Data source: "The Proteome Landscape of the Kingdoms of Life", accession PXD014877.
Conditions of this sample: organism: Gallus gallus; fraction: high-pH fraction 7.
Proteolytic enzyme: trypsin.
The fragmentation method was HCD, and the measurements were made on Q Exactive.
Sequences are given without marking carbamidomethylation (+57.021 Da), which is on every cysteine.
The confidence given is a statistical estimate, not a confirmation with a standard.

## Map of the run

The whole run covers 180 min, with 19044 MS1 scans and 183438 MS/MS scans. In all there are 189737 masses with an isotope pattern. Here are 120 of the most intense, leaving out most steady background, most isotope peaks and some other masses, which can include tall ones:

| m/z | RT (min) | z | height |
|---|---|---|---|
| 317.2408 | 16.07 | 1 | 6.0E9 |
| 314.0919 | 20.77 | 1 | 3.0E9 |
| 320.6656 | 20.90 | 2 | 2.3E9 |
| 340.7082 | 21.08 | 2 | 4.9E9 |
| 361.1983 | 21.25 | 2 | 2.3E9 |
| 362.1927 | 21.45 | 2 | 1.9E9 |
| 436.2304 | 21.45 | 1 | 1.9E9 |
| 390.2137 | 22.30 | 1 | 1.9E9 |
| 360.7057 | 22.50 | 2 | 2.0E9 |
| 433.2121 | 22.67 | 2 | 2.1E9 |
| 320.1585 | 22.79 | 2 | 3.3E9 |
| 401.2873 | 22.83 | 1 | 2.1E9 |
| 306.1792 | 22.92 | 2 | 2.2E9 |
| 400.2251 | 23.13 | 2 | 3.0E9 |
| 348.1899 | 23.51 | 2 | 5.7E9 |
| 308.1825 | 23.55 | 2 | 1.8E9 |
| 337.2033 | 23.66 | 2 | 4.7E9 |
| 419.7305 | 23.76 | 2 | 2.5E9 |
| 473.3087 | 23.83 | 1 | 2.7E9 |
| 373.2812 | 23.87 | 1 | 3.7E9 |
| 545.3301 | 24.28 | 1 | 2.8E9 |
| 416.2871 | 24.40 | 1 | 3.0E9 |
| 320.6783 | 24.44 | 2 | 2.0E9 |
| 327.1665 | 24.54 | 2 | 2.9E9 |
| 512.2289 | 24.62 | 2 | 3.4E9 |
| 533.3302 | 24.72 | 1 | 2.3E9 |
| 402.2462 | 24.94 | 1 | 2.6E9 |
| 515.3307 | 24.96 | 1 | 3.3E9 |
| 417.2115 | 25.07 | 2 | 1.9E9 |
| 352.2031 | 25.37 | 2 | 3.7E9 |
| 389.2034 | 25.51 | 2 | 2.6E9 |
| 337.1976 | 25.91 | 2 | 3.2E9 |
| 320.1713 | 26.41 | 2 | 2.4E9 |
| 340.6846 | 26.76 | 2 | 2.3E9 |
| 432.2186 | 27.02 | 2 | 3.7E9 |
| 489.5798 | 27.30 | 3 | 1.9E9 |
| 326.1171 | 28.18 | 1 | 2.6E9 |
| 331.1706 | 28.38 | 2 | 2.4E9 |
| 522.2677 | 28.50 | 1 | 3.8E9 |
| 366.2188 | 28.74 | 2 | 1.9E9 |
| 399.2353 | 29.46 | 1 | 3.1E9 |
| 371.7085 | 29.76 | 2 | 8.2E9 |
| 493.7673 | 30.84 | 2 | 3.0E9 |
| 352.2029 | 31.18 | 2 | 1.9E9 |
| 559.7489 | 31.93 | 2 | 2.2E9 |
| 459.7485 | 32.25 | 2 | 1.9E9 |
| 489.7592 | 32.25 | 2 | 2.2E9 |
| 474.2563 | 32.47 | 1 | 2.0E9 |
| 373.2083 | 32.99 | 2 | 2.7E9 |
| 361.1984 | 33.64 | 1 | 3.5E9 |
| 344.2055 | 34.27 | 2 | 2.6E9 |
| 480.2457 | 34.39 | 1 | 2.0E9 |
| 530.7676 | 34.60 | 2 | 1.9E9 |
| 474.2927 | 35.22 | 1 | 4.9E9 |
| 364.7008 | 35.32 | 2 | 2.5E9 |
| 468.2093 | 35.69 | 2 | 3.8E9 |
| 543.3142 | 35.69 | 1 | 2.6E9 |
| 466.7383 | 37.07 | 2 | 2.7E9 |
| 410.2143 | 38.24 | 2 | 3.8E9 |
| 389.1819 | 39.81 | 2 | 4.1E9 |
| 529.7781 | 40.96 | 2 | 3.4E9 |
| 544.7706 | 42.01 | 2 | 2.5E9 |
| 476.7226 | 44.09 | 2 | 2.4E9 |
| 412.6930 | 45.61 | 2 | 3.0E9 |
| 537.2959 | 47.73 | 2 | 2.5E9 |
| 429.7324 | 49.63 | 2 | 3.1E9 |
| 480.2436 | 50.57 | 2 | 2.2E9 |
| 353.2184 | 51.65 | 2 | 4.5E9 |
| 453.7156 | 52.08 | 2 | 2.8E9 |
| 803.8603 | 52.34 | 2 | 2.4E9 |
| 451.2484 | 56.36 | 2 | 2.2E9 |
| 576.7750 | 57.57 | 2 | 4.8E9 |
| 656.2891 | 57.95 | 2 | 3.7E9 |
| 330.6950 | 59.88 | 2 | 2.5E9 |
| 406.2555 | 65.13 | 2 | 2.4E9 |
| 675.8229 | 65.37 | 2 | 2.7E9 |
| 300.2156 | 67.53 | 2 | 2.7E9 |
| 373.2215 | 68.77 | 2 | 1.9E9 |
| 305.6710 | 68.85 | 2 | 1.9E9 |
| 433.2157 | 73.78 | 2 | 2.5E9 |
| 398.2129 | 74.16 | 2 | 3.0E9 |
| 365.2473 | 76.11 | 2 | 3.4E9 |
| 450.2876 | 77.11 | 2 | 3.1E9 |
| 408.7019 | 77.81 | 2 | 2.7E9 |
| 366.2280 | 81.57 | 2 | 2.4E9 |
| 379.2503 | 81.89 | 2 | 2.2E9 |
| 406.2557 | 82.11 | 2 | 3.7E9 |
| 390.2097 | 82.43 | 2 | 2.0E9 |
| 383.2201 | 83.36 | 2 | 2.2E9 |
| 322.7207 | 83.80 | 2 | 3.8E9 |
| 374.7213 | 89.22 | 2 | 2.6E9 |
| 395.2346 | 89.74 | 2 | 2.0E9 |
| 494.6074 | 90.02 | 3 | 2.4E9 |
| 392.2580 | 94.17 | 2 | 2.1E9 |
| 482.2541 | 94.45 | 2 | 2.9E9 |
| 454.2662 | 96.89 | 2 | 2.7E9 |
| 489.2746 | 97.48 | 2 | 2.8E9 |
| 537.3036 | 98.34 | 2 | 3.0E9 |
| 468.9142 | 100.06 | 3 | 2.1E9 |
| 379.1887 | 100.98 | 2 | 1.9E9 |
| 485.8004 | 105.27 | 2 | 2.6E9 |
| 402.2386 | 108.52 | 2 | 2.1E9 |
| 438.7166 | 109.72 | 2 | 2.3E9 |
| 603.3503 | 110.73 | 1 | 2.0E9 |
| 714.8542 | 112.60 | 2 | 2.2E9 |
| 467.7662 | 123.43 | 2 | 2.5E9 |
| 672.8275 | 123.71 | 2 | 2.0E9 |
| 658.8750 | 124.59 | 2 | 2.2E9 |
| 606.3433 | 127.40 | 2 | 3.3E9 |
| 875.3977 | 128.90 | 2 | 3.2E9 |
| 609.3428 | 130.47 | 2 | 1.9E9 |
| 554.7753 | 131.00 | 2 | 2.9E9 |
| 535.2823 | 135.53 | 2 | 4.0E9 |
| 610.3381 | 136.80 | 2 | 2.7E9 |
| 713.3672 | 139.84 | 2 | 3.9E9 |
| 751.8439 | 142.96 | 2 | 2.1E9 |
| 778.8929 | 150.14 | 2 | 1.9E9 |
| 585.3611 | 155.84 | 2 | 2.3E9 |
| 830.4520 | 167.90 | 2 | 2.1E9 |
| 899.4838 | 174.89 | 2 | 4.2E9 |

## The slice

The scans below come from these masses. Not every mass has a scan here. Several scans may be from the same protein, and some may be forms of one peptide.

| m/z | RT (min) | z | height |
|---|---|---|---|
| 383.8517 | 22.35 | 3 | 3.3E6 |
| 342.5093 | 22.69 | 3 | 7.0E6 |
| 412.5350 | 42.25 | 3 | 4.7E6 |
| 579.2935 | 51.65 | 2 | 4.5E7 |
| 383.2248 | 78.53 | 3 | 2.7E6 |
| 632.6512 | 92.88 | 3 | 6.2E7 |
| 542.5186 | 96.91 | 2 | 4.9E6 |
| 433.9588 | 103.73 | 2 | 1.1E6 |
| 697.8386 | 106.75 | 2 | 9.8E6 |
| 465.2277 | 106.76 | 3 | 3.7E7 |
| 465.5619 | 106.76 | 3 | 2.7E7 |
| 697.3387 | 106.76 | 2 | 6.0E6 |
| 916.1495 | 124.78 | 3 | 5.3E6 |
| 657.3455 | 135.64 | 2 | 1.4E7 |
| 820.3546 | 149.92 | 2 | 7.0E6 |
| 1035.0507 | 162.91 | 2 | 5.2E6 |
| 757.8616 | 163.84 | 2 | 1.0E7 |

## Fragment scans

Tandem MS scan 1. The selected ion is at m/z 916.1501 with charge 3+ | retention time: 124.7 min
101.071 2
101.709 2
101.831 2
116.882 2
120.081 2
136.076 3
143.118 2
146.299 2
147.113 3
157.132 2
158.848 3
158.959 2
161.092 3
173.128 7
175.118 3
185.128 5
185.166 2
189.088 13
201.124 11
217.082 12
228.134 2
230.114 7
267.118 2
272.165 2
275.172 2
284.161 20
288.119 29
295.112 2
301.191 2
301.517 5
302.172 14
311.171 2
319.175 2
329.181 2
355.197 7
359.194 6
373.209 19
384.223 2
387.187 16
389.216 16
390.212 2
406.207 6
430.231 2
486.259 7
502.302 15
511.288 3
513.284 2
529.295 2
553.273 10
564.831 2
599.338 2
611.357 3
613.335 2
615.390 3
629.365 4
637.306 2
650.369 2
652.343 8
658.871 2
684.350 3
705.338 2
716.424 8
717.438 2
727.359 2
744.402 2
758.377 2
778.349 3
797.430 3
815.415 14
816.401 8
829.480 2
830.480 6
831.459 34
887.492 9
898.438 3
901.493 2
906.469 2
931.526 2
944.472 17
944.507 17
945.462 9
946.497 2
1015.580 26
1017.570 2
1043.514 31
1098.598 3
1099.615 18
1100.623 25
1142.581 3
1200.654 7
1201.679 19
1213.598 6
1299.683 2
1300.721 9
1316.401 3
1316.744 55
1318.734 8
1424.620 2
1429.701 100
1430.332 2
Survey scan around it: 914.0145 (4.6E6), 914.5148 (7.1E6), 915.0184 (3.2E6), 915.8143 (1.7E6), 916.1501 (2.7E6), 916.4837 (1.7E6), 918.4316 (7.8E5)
Fragment matches: 101.071 (a1), 120.081 (Imm-F), 136.076 (Imm-Y), 175.118 (y1), 288.119 (int(SEA)), 319.175 (y3), 387.187 (int(SEAV)), 389.216 (b3), 406.207 (y4), 553.273 (y5), 652.343 (y6), 815.415 (y7), 1043.514 (y9), 1142.581 (y10), 1213.598 (y11), 1299.683 (y23-17^2+), 1429.701 (y13)
Peptide matches:
1. QFLPFLQRAGRSEAVVEYVFSGSR via the M+3 peak, 90%

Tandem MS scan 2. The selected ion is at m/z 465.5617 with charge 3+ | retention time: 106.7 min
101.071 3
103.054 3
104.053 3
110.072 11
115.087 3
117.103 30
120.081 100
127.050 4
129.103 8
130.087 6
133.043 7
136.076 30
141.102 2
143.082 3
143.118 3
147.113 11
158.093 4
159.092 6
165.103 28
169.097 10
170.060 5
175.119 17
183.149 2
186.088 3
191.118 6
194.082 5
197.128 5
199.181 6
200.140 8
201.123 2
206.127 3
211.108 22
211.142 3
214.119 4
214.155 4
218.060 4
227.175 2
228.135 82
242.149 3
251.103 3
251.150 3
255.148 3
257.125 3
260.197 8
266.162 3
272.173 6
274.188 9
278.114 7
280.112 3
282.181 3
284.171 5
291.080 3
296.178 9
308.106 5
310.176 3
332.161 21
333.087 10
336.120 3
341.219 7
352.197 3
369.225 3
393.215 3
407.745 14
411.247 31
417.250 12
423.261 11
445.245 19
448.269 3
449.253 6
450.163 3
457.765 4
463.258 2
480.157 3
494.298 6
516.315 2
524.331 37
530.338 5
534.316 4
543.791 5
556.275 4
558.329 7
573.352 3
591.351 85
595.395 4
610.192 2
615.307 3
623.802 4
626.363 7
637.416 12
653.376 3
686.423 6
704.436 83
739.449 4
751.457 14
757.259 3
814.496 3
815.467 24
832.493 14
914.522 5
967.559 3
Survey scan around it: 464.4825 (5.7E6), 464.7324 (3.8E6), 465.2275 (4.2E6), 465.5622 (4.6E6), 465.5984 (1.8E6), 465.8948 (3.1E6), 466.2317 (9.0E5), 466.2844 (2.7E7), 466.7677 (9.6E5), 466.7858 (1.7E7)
Fragment matches: 110.072 (Imm-H), 120.081 (Imm-F), 133.043 (Imm-C(cam)), 136.076 (Imm-Y), 158.093 (y1-17), 175.119 (y1), 206.127 (y3^2+), 274.188 (y2), 280.112 (a2), 308.106 (b2), 333.087 (int(CGD)), 336.120 (int(GDY)), 341.219 (int(NIL)), 411.247 (y3), 449.253 (y7-17^2+), 450.163 (int(GDYN)), 457.765 (y7^2+), 480.157 (b4), 524.331 (y4), 543.791 (y9^2+), 623.802 (y10^2+), 637.416 (y5), 751.457 (y6), 757.259 (b6), 914.522 (y7)
Peptide matches:
1. FCGDYNILHVR via the M+1 peak, 99%

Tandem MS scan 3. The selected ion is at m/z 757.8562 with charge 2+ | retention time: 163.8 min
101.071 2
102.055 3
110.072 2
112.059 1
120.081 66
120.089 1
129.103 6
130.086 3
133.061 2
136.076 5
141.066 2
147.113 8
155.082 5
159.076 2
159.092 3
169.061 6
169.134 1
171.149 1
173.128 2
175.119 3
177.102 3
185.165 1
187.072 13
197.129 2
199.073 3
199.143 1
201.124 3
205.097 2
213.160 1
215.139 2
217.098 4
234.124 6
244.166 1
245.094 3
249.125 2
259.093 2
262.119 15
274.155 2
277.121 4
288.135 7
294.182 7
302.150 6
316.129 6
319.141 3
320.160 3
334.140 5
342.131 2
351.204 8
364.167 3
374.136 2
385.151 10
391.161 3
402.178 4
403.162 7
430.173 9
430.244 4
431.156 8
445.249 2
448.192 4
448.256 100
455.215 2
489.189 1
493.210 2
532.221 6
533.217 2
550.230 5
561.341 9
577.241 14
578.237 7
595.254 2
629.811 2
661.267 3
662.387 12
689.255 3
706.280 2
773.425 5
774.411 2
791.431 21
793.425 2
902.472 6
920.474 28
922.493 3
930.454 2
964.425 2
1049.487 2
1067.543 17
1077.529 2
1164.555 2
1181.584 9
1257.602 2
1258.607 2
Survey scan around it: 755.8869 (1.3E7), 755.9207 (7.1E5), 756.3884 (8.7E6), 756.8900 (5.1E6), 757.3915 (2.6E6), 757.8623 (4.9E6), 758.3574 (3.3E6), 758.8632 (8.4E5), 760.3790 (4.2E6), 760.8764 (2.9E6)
Fragment matches: 102.055 (a1), 120.081 (Imm-F), 129.103 (y1-18), 130.086 (y1-17), 147.113 (y1), 155.082 (int(PG)), 159.076 (a2), 169.061 (b2-18), 177.102 (int(GF-28)), 187.072 (b2), 197.129 (int(TL-18)), 205.097 (int(GF)), 215.139 (int(TL)), 234.124 (int(FN-28)), 249.125 (int(FE-28)), 259.093 (int(EE)), 262.119 (int(FN)), 277.121 (int(FE)), 294.182 (y2), 302.150 (int(PGF)), 316.129 (b3-18), 319.141 (int(GFN)), 334.140 (b3), 351.204 (y3), 391.161 (int(NFE)), 430.173 (b4-18), 430.244 (y4-18), 431.156 (b4-17), 448.256 (y4), 561.341 (y5), 577.241 (b5-18), 595.254 (b5), 662.387 (y6), 706.280 (b6-18), 773.425 (y7-18), 774.411 (y7-17), 791.431 (y7), 902.472 (y8-18), 920.474 (y8), 1067.543 (y9), 1164.555 (y10-17), 1181.584 (y10)
Peptide matches:
1. EGFNFEETLPGFK, 90%

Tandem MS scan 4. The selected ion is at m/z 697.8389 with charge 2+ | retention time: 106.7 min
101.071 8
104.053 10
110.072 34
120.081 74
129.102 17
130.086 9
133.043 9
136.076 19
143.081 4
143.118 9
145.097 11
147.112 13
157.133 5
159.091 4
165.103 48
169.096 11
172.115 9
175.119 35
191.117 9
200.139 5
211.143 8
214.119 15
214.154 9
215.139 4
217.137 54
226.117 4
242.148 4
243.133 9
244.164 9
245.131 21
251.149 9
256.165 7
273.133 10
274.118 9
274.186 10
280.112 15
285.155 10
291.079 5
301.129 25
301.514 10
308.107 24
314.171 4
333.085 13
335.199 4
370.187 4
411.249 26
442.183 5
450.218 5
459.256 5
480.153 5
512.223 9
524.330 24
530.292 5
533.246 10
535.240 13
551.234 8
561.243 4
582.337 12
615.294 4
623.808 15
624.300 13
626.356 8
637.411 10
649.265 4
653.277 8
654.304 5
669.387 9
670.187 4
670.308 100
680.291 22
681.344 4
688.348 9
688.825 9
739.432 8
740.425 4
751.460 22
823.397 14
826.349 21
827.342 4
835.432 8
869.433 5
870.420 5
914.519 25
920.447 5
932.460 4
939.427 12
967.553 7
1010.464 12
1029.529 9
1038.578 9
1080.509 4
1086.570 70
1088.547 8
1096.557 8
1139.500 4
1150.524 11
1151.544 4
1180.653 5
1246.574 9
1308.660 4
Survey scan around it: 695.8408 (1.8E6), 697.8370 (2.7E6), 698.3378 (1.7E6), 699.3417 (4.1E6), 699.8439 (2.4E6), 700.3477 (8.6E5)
Fragment matches: 110.072 (Imm-H), 120.081 (Imm-F), 133.043 (Imm-C(cam)), 136.076 (Imm-Y), 175.119 (y1), 274.186 (y2), 280.112 (a2), 308.107 (b2), 333.085 (int(CGD)), 411.249 (y3), 480.153 (b4), 524.330 (y4), 615.294 (y10-17^2+), 623.808 (y10^2+), 637.411 (y5), 688.825 (precursor-17^2+), 751.460 (y6), 914.519 (y7), 1029.529 (y8), 1086.570 (y9)
Peptide matches:
1. FCGDYNILHVR via the M+1 peak, 99%

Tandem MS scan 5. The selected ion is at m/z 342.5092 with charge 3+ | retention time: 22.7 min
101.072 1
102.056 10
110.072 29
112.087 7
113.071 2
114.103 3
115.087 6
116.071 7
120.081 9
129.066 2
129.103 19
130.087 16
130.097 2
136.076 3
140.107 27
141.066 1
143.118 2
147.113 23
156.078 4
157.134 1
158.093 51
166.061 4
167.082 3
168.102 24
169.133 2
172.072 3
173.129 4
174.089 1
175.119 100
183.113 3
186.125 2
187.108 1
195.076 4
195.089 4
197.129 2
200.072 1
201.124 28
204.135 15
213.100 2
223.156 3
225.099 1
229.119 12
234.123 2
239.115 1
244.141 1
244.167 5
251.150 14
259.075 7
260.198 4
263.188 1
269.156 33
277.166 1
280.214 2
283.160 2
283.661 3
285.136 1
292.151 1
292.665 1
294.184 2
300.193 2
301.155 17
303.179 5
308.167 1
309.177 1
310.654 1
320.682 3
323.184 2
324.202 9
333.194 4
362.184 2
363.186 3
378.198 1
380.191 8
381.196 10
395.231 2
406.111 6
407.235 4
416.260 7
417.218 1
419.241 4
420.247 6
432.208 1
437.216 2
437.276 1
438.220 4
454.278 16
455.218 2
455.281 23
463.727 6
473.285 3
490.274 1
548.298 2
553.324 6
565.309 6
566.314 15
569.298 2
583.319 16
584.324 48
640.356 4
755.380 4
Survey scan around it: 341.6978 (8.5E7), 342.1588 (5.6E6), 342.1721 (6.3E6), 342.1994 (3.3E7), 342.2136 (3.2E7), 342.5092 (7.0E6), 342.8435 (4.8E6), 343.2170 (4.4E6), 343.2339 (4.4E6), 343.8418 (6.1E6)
Fragment matches: 101.072 (Imm-Q), 110.072 (Imm-H), 112.087 (Imm-R-17), 129.103 (a2), 158.093 (y1-17), 175.119 (y1), 277.166 (y4^2+), 303.179 (y2), 320.682 (y5^2+), 378.198 (y6^2+), 416.260 (y3), 455.218 (y8-17^2+), 463.727 (y8^2+), 553.324 (y4), 640.356 (y5), 755.380 (y6)
Peptide matches:
1. VGNDSHIQR, 99%

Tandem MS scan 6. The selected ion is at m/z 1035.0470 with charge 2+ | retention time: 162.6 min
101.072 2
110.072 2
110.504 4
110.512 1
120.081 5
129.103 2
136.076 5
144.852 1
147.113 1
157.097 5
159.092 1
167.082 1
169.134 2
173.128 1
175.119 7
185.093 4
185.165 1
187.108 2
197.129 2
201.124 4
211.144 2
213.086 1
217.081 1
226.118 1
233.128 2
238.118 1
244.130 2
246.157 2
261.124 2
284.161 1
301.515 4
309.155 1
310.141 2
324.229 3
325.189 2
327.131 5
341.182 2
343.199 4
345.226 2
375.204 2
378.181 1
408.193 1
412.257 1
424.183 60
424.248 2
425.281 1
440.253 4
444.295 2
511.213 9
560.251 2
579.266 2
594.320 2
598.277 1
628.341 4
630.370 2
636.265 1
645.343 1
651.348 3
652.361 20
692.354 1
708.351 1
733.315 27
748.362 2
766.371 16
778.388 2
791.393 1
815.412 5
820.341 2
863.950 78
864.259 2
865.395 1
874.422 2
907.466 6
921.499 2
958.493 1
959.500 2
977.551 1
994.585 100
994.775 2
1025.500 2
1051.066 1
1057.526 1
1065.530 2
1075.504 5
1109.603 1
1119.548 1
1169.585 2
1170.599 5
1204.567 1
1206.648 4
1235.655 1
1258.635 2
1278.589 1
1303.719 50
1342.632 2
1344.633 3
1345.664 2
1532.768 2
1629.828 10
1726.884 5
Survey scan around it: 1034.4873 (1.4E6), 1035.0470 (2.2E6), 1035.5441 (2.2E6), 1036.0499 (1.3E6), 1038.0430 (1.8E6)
Fragment matches: 129.103 (a2), 157.097 (b2), 159.092 (Imm-W), 167.082 (int(SP-18)), 175.119 (y1), 185.093 (int(SP)), 187.108 (int(VS)), 213.086 (int(DP)), 226.118 (int(GVS-18)), 244.130 (int(GVS)), 246.157 (y2), 284.161 (int(VSP)), 309.155 (int(PPGG)), 310.141 (int(DPP)), 325.189 (b4-18), 327.131 (int(PGGD)), 341.182 (int(GVSP)), 343.199 (b4), 345.226 (y3), 412.257 (a5), 424.183 (int(PPGGD)), 440.253 (b5), 444.295 (y4), 594.320 (b7), 630.370 (y5), 651.348 (b8), 652.361 (y12^2+), 748.362 (b9-18), 766.371 (b9), 815.412 (y16^2+), 863.950 (y17^2+), 907.466 (y18^2+), 977.551 (y9-17), 994.585 (y9), 1075.504 (b12), 1109.603 (y10), 1206.648 (y11), 1303.719 (y12), 1532.768 (y15), 1629.828 (y16), 1726.884 (y17)
Peptide matches:
1. VGVSPPGGDPPN[+0.9840]PPGLWVVAR, 99%

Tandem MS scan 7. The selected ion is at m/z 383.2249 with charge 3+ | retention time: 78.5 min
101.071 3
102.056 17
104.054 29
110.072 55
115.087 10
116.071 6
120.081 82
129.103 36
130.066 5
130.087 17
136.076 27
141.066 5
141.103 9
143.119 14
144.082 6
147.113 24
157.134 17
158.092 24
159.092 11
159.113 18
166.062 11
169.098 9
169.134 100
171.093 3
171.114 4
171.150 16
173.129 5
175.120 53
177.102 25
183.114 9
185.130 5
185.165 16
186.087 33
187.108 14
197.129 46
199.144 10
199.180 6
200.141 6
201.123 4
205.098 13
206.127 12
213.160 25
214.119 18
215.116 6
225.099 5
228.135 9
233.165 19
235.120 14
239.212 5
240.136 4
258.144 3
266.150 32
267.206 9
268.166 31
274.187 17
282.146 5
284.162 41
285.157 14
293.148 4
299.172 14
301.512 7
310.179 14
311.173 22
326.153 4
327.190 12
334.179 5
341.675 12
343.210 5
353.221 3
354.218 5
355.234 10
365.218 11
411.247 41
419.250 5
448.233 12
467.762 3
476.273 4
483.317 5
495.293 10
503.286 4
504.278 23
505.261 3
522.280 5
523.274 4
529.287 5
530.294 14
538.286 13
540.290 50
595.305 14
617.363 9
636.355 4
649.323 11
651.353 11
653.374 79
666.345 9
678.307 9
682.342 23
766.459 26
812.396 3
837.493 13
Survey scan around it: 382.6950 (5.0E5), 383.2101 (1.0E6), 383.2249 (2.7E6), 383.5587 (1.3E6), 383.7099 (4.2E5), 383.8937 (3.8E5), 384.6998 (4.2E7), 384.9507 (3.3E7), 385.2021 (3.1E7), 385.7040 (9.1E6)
Fragment matches: 102.056 (Imm-E), 110.072 (Imm-H), 158.092 (y1-17), 169.134 (a2), 175.120 (y1), 197.129 (b2), 206.127 (y3^2+), 274.187 (y2), 285.157 (int(VNA)), 299.172 (int(NAI)), 311.173 (b3), 327.190 (y5^2+), 411.247 (y3), 419.250 (y7^2+), 467.762 (y8-17^2+), 476.273 (y8^2+), 495.293 (b5), 522.280 (y4-18), 540.290 (y4), 653.374 (y5), 766.459 (y6), 837.493 (y7)
Peptide matches:
1. PVNAIIEHVR, 99%

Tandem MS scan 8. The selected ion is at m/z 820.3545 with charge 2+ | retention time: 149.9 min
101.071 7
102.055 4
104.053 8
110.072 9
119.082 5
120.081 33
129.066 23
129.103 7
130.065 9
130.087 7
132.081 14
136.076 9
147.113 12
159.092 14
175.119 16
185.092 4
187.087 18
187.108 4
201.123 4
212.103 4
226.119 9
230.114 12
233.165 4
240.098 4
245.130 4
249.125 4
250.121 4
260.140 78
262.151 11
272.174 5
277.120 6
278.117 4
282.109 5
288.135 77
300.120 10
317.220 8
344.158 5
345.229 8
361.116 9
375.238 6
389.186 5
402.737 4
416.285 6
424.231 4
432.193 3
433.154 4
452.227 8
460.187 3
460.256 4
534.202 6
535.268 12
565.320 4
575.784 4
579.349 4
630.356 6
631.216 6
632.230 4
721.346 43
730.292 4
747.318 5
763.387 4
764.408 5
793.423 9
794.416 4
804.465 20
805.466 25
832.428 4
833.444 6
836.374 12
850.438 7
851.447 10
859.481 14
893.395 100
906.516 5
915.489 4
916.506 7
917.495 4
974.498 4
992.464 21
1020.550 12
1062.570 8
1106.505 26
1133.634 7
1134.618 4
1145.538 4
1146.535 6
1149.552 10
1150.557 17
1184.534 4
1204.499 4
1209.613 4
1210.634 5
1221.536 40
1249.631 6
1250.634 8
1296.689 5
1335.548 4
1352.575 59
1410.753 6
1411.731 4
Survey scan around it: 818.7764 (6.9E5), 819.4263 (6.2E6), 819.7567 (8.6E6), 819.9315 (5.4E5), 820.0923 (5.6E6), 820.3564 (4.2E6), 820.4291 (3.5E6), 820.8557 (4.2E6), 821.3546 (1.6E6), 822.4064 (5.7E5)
Fragment matches: 104.053 (Imm-M), 159.092 (Imm-W), 175.119 (y1), 201.123 (int(LS)), 260.140 (a2), 262.151 (y2), 288.135 (b2), 361.116 (int(MDN)), 375.238 (y3), 433.154 (int(WMD)), 460.187 (int(MDNV)), 534.202 (b4), 535.268 (y4), 631.216 (b5-17), 721.346 (y5), 730.292 (b6-17), 747.318 (b6), 836.374 (y6), 893.395 (y7), 992.464 (y8), 1106.505 (y9), 1204.499 (y10-17), 1221.536 (y10), 1335.548 (y11-17), 1352.575 (y11)
Peptide matches:
1. TWMDNVGDWCLSR, 99%

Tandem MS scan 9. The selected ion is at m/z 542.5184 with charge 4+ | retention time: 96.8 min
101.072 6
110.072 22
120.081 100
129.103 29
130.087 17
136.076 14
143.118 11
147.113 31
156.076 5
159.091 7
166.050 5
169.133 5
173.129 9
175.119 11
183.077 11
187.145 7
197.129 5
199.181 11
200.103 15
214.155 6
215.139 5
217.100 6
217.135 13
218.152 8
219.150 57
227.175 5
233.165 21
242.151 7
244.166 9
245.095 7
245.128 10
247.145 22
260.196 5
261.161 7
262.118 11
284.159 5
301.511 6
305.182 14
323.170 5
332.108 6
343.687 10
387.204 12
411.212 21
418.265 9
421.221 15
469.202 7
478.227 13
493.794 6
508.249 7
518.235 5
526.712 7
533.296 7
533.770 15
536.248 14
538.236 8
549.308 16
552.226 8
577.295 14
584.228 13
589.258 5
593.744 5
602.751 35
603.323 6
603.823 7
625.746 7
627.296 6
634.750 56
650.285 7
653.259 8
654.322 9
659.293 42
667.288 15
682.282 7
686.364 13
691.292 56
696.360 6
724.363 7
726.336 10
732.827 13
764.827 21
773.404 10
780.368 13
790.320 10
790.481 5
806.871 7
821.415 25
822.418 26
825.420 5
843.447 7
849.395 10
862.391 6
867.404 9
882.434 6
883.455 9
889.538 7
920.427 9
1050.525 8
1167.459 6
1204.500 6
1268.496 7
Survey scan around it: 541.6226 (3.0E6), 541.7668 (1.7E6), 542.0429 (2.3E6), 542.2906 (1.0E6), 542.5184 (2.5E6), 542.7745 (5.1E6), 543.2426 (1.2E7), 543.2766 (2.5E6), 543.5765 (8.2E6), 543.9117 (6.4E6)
Fragment matches: 101.072 (Imm-Q), 110.072 (Imm-H), 129.103 (y1-18), 130.087 (y1-17), 136.076 (Imm-Y), 147.113 (y1), 159.091 (Imm-W), 183.077 (b2-17), 200.103 (b2), 260.196 (y2), 533.296 (y5), 654.322 (y11-17^2+), 696.360 (y6), 806.871 (y13^2+), 862.391 (y14-17^2+), 882.434 (y7), 1050.525 (y9)
Peptide matches:
1. AQLLQCQHHPAWYGDTLK via the M+1 peak, 90%

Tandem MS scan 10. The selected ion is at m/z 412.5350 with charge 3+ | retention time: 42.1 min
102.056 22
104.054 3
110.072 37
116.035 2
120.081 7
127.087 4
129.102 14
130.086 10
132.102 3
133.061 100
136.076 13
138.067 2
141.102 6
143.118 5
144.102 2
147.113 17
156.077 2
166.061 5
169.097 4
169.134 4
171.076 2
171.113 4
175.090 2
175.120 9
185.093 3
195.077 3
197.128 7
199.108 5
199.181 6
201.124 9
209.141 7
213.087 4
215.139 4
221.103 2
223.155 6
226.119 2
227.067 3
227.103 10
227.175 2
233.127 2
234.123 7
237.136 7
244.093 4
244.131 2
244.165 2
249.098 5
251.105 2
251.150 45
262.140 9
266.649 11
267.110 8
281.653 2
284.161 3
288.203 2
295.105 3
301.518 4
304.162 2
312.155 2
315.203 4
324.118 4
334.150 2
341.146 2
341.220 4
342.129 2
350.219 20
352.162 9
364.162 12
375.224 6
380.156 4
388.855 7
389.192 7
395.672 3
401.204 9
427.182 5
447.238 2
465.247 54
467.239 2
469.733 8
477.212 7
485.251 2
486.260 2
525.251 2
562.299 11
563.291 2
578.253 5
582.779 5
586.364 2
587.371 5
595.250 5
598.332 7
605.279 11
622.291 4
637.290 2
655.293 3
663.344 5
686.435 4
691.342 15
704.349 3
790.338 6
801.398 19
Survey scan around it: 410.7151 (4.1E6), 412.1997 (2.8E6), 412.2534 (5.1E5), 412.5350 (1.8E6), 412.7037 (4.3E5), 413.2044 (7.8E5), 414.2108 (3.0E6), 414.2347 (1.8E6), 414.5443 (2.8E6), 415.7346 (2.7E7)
Fragment matches: 102.056 (Imm-E), 110.072 (Imm-H), 129.102 (y1-18), 130.086 (y1-17), 141.102 (a2), 147.113 (y1), 169.097 (b2), 244.131 (y2-18), 262.140 (y2), 375.224 (y3), 388.855 (y10^3+), 389.192 (y10^3+ isotope), 401.204 (y7^2+), 469.733 (y8^2+), 525.251 (y9-18^2+), 582.779 (y10^2+), 605.279 (y5), 704.349 (y6), 801.398 (y7)
Peptide matches:
1. APEHPVDDIDK, 99%

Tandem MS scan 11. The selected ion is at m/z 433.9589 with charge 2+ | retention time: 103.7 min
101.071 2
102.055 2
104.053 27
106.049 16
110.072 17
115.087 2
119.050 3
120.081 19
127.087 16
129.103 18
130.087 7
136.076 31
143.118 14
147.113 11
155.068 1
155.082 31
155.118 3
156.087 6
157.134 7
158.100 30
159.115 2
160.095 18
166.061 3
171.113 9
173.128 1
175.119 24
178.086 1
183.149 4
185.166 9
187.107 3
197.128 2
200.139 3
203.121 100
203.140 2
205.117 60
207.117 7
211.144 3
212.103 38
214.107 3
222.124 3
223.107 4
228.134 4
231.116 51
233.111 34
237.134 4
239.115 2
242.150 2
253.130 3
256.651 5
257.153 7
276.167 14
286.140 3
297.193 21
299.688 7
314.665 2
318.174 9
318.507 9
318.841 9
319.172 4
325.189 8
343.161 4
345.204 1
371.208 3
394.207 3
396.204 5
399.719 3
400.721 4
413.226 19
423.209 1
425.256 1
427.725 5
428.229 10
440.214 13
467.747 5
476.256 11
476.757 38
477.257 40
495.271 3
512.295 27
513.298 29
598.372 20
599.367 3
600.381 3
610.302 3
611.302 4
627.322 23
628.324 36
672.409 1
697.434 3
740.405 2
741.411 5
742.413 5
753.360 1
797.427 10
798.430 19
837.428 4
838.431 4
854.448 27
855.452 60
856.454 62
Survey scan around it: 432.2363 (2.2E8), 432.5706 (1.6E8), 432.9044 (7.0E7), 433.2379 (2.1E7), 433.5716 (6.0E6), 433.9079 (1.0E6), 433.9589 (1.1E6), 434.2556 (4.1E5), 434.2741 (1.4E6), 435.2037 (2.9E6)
Fragment matches: none
Peptide matches: none found

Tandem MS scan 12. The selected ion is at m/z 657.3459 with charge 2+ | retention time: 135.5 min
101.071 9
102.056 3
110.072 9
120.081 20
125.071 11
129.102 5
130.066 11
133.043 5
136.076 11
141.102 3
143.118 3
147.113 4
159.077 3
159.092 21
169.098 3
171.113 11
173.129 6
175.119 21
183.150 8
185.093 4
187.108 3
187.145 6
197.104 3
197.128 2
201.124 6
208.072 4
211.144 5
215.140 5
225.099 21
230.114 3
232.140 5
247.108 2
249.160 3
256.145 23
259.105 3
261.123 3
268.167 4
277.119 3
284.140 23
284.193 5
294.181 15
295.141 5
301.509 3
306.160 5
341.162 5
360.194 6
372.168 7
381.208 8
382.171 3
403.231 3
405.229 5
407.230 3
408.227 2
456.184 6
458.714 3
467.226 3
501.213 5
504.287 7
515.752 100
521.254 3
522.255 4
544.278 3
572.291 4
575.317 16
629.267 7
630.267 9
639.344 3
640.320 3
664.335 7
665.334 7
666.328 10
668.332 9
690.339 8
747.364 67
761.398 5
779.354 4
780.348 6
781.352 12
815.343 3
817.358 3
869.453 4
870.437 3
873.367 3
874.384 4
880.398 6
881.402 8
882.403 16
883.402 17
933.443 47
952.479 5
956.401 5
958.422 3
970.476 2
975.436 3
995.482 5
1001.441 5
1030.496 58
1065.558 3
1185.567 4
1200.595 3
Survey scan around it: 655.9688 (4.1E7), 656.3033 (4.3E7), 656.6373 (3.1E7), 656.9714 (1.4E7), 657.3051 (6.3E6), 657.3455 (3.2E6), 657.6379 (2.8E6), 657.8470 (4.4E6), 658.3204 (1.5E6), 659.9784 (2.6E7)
Fragment matches: 102.056 (Imm-E), 143.118 (a2), 159.092 (Imm-W), 171.113 (b2), 173.129 (int(TV-28)), 175.119 (y1), 183.150 (int(LP-28)), 201.124 (int(TV)), 211.144 (int(LP)), 256.145 (int(PW-28)), 268.167 (int(GLP)), 284.140 (int(PW)), 284.193 (b3), 341.162 (int(PWG)), 403.231 (y3), 458.714 (y8-17^2+), 467.226 (y8^2+), 515.752 (y9^2+), 572.291 (y10^2+), 575.317 (y5), 690.339 (y6), 747.364 (y7), 933.443 (y8), 1030.496 (y9), 1200.595 (y11)
Peptide matches:
1. LGLPWGDATVER, 99%
Probably co-isolated: SHFEQWGTLTDCVVMR, charge 3, m/z 655.97; its peaks: 225.099 (b2), 306.160 (y2), 372.168 (b3), 405.229 (y3), 501.213 (b4), 629.267 (b5), 779.354 (y6), 815.343 (b6), 880.398 (y7)

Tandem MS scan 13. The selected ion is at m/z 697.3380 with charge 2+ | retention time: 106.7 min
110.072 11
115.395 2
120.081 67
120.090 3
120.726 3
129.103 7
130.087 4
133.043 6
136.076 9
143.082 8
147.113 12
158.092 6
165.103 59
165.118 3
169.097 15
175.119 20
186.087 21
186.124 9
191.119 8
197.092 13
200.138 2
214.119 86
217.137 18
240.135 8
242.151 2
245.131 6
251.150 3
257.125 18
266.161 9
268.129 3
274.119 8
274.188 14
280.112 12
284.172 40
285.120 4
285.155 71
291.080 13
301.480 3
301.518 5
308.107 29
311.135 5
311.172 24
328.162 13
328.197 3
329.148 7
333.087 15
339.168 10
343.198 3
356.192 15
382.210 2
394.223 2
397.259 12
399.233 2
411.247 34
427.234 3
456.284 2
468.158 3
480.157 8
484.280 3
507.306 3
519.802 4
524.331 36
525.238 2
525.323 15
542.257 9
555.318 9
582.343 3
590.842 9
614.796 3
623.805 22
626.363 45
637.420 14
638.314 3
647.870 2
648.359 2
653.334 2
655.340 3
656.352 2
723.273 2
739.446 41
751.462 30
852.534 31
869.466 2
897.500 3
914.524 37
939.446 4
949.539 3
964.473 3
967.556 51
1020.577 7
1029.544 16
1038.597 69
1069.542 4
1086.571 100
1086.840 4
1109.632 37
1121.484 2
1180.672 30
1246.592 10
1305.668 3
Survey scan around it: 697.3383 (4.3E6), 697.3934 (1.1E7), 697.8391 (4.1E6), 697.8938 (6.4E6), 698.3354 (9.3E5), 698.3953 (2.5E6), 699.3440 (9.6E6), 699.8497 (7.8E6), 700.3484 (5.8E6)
Fragment matches: 110.072 (Imm-H), 120.081 (Imm-F), 133.043 (Imm-C(cam)), 136.076 (Imm-Y), 158.092 (y1-17), 175.119 (y1), 274.188 (y2), 280.112 (a2), 308.107 (b2), 333.087 (int(CGD)), 394.223 (y3-17), 411.247 (y3), 480.157 (b4), 507.306 (y4-17), 524.331 (y4), 614.796 (y10-18^2+), 623.805 (y10^2+), 637.420 (y5), 751.462 (y6), 897.500 (y7-17), 914.524 (y7), 1029.544 (y8), 1069.542 (y9-17), 1086.571 (y9), 1246.592 (y10)
Peptide matches:
1. FCGDYNILHVR, 99%
Probably co-isolated: VNAAADLITQIHK, charge 2, m/z 697.39; its peaks: 147.113 (y1), 214.119 (b2), 284.172 (y2), 285.155 (b3), 356.192 (b4), 397.259 (y3), 427.234 (b5), 542.257 (b6), 626.363 (y5), 655.340 (b7), 739.446 (y6), 852.534 (y7), 967.556 (y8), 1038.597 (y9), 1109.632 (y10), 1180.672 (y11)

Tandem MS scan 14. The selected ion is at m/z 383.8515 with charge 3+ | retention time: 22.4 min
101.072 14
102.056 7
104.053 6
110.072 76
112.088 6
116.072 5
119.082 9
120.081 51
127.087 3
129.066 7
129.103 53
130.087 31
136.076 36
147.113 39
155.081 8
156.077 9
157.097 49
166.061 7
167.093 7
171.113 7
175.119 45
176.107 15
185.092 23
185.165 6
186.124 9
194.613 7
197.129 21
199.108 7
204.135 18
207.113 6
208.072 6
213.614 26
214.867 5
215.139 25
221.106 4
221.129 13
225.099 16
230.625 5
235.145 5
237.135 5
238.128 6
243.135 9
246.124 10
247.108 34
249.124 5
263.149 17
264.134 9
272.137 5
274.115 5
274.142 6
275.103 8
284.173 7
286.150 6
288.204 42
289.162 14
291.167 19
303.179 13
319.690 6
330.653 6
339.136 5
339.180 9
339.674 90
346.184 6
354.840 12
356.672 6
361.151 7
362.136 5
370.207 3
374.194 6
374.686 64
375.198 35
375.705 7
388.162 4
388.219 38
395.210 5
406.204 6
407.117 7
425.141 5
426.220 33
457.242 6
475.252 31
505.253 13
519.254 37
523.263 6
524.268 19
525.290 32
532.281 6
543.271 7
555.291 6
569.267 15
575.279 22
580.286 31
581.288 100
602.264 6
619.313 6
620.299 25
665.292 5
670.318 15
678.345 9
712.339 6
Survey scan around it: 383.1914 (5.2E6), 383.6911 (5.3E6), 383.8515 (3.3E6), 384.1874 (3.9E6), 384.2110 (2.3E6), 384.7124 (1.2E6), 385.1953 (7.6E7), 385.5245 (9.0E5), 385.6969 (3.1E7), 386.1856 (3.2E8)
Fragment matches: 110.072 (Imm-H), 112.088 (Imm-R-17), 175.119 (y1), 225.099 (b2), 288.204 (y2), 339.136 (b3), 354.840 (y9^3+), 356.672 (y6^2+), 406.204 (y7^2+), 575.279 (b5), 712.339 (y6)
Peptide matches:
1. SHNVHGDDIR, 65%

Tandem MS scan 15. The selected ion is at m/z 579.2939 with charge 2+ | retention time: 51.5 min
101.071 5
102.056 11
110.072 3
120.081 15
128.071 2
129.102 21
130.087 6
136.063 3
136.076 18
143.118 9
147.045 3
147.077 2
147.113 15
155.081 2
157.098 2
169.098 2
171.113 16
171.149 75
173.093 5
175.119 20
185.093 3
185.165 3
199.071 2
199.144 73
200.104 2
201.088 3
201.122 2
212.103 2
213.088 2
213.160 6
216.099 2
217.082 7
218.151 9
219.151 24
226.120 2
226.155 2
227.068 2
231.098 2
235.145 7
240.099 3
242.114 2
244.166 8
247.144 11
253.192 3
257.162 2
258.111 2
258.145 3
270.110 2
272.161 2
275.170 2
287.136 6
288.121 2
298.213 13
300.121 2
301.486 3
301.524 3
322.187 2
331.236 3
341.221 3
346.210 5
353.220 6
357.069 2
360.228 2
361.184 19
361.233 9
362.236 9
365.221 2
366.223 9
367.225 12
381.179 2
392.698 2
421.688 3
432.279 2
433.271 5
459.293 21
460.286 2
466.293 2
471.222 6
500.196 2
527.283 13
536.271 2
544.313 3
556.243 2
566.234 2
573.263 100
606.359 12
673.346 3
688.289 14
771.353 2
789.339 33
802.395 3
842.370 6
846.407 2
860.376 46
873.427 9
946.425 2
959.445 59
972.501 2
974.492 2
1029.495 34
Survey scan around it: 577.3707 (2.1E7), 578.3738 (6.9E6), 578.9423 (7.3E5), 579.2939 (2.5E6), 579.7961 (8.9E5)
Fragment matches: 143.118 (int(VA-28)), 155.081 (int(AT-18)), 171.113 (int(VA)), 171.149 (a2), 173.093 (int(AT)), 175.119 (y1), 185.093 (int(DP-28)), 199.071 (int(TD-18)), 199.144 (b2), 213.088 (int(DP)), 217.082 (int(TD)), 270.110 (int(ATD-18)), 272.161 (int(VAT)), 287.136 (y5^2+), 288.121 (int(ATD)), 298.213 (b3), 361.184 (y3), 421.688 (y8-18^2+), 471.222 (y9-18^2+), 573.263 (y5), 688.289 (y6), 789.339 (y7), 842.370 (y8-18), 860.376 (y8), 959.445 (y9)
Peptide matches:
1. VVVATDPDADR, 99%

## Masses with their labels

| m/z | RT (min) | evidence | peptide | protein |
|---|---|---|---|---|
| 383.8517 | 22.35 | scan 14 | SHNVHGDDIR (uncertain) | Valine--tRNA ligase, mitochondrial (A0A8V0X2N8), if the peptide is right |
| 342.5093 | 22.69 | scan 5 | VGNDSHIQR | Bridge-like lipid transfer protein family member 2 (A0A8V1AME7) |
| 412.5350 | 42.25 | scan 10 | APEHPVDDIDK | Bridge-like lipid transfer protein family member 2 (A0A8V1AME7) |
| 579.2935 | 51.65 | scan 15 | VVVATDPDADR | PGM2L1 |
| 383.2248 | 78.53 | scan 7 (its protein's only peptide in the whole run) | PVNAIIEHVR | SND1 (rests on one peptide) |
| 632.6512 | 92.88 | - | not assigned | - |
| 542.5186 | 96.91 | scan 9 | AQLLQCQHHPAWYGDTLK via the M+1 peak | Bridge-like lipid transfer protein family member 2 (A0A8V1AME7) |
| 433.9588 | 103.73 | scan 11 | not assigned | - |
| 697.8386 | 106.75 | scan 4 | FCGDYNILHVR via the M+1 peak | PGM2L1 |
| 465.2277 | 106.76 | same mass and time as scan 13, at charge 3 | FCGDYNILHVR | PGM2L1 |
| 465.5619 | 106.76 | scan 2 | FCGDYNILHVR via the M+1 peak | PGM2L1 |
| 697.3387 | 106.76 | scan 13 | FCGDYNILHVR | PGM2L1 |
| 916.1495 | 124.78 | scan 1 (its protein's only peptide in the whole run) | QFLPFLQRAGRSEAVVEYVFSGSR via the M+3 peak | SND1 (rests on one peptide) |
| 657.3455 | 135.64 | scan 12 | LGLPWGDATVER | Bridge-like lipid transfer protein family member 2 (A0A8V1AME7) |
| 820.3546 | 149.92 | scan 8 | TWMDNVGDWCLSR | Valine--tRNA ligase, mitochondrial (A0A8V0X2N8) |
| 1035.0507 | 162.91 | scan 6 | VGVSPPGGDPPN[+0.9840]PPGLWVVAR | Valine--tRNA ligase, mitochondrial (A0A8V0X2N8) |
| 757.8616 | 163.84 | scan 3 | EGFNFEETLPGFK | PGM2L1 |

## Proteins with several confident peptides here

- Scans 1 and 7: 2 peptides of Staphylococcal nuclease domain-containing protein 1 (SND1, Q7KZF4, Homo sapiens). These scans cover residues 194-203 and 516-539 of its 910 residues.
- Scans 2, 3, 4, 13 and 15: 3 peptides of Phosphoglucomutase 2 like 1 (PGM2L1, F1NAA5). These scans cover residues 327-337, 400-412 and 518-528 of its 621 residues.
- Scans 5, 9, 10 and 12: 4 peptides of Bridge-like lipid transfer protein family member 2 (KIAA0100, A0A8V1AME7). These scans cover residues 483-491, 1076-1087, 1615-1632 and 2104-2114 of its 2245 residues.
- Scans 6 and 8: 2 peptides of Valine--tRNA ligase, mitochondrial (LOC107049913, A0A8V0X2N8). These scans cover residues 539-551 and 564-584 of its 1023 residues. Scan 14 may belong here too.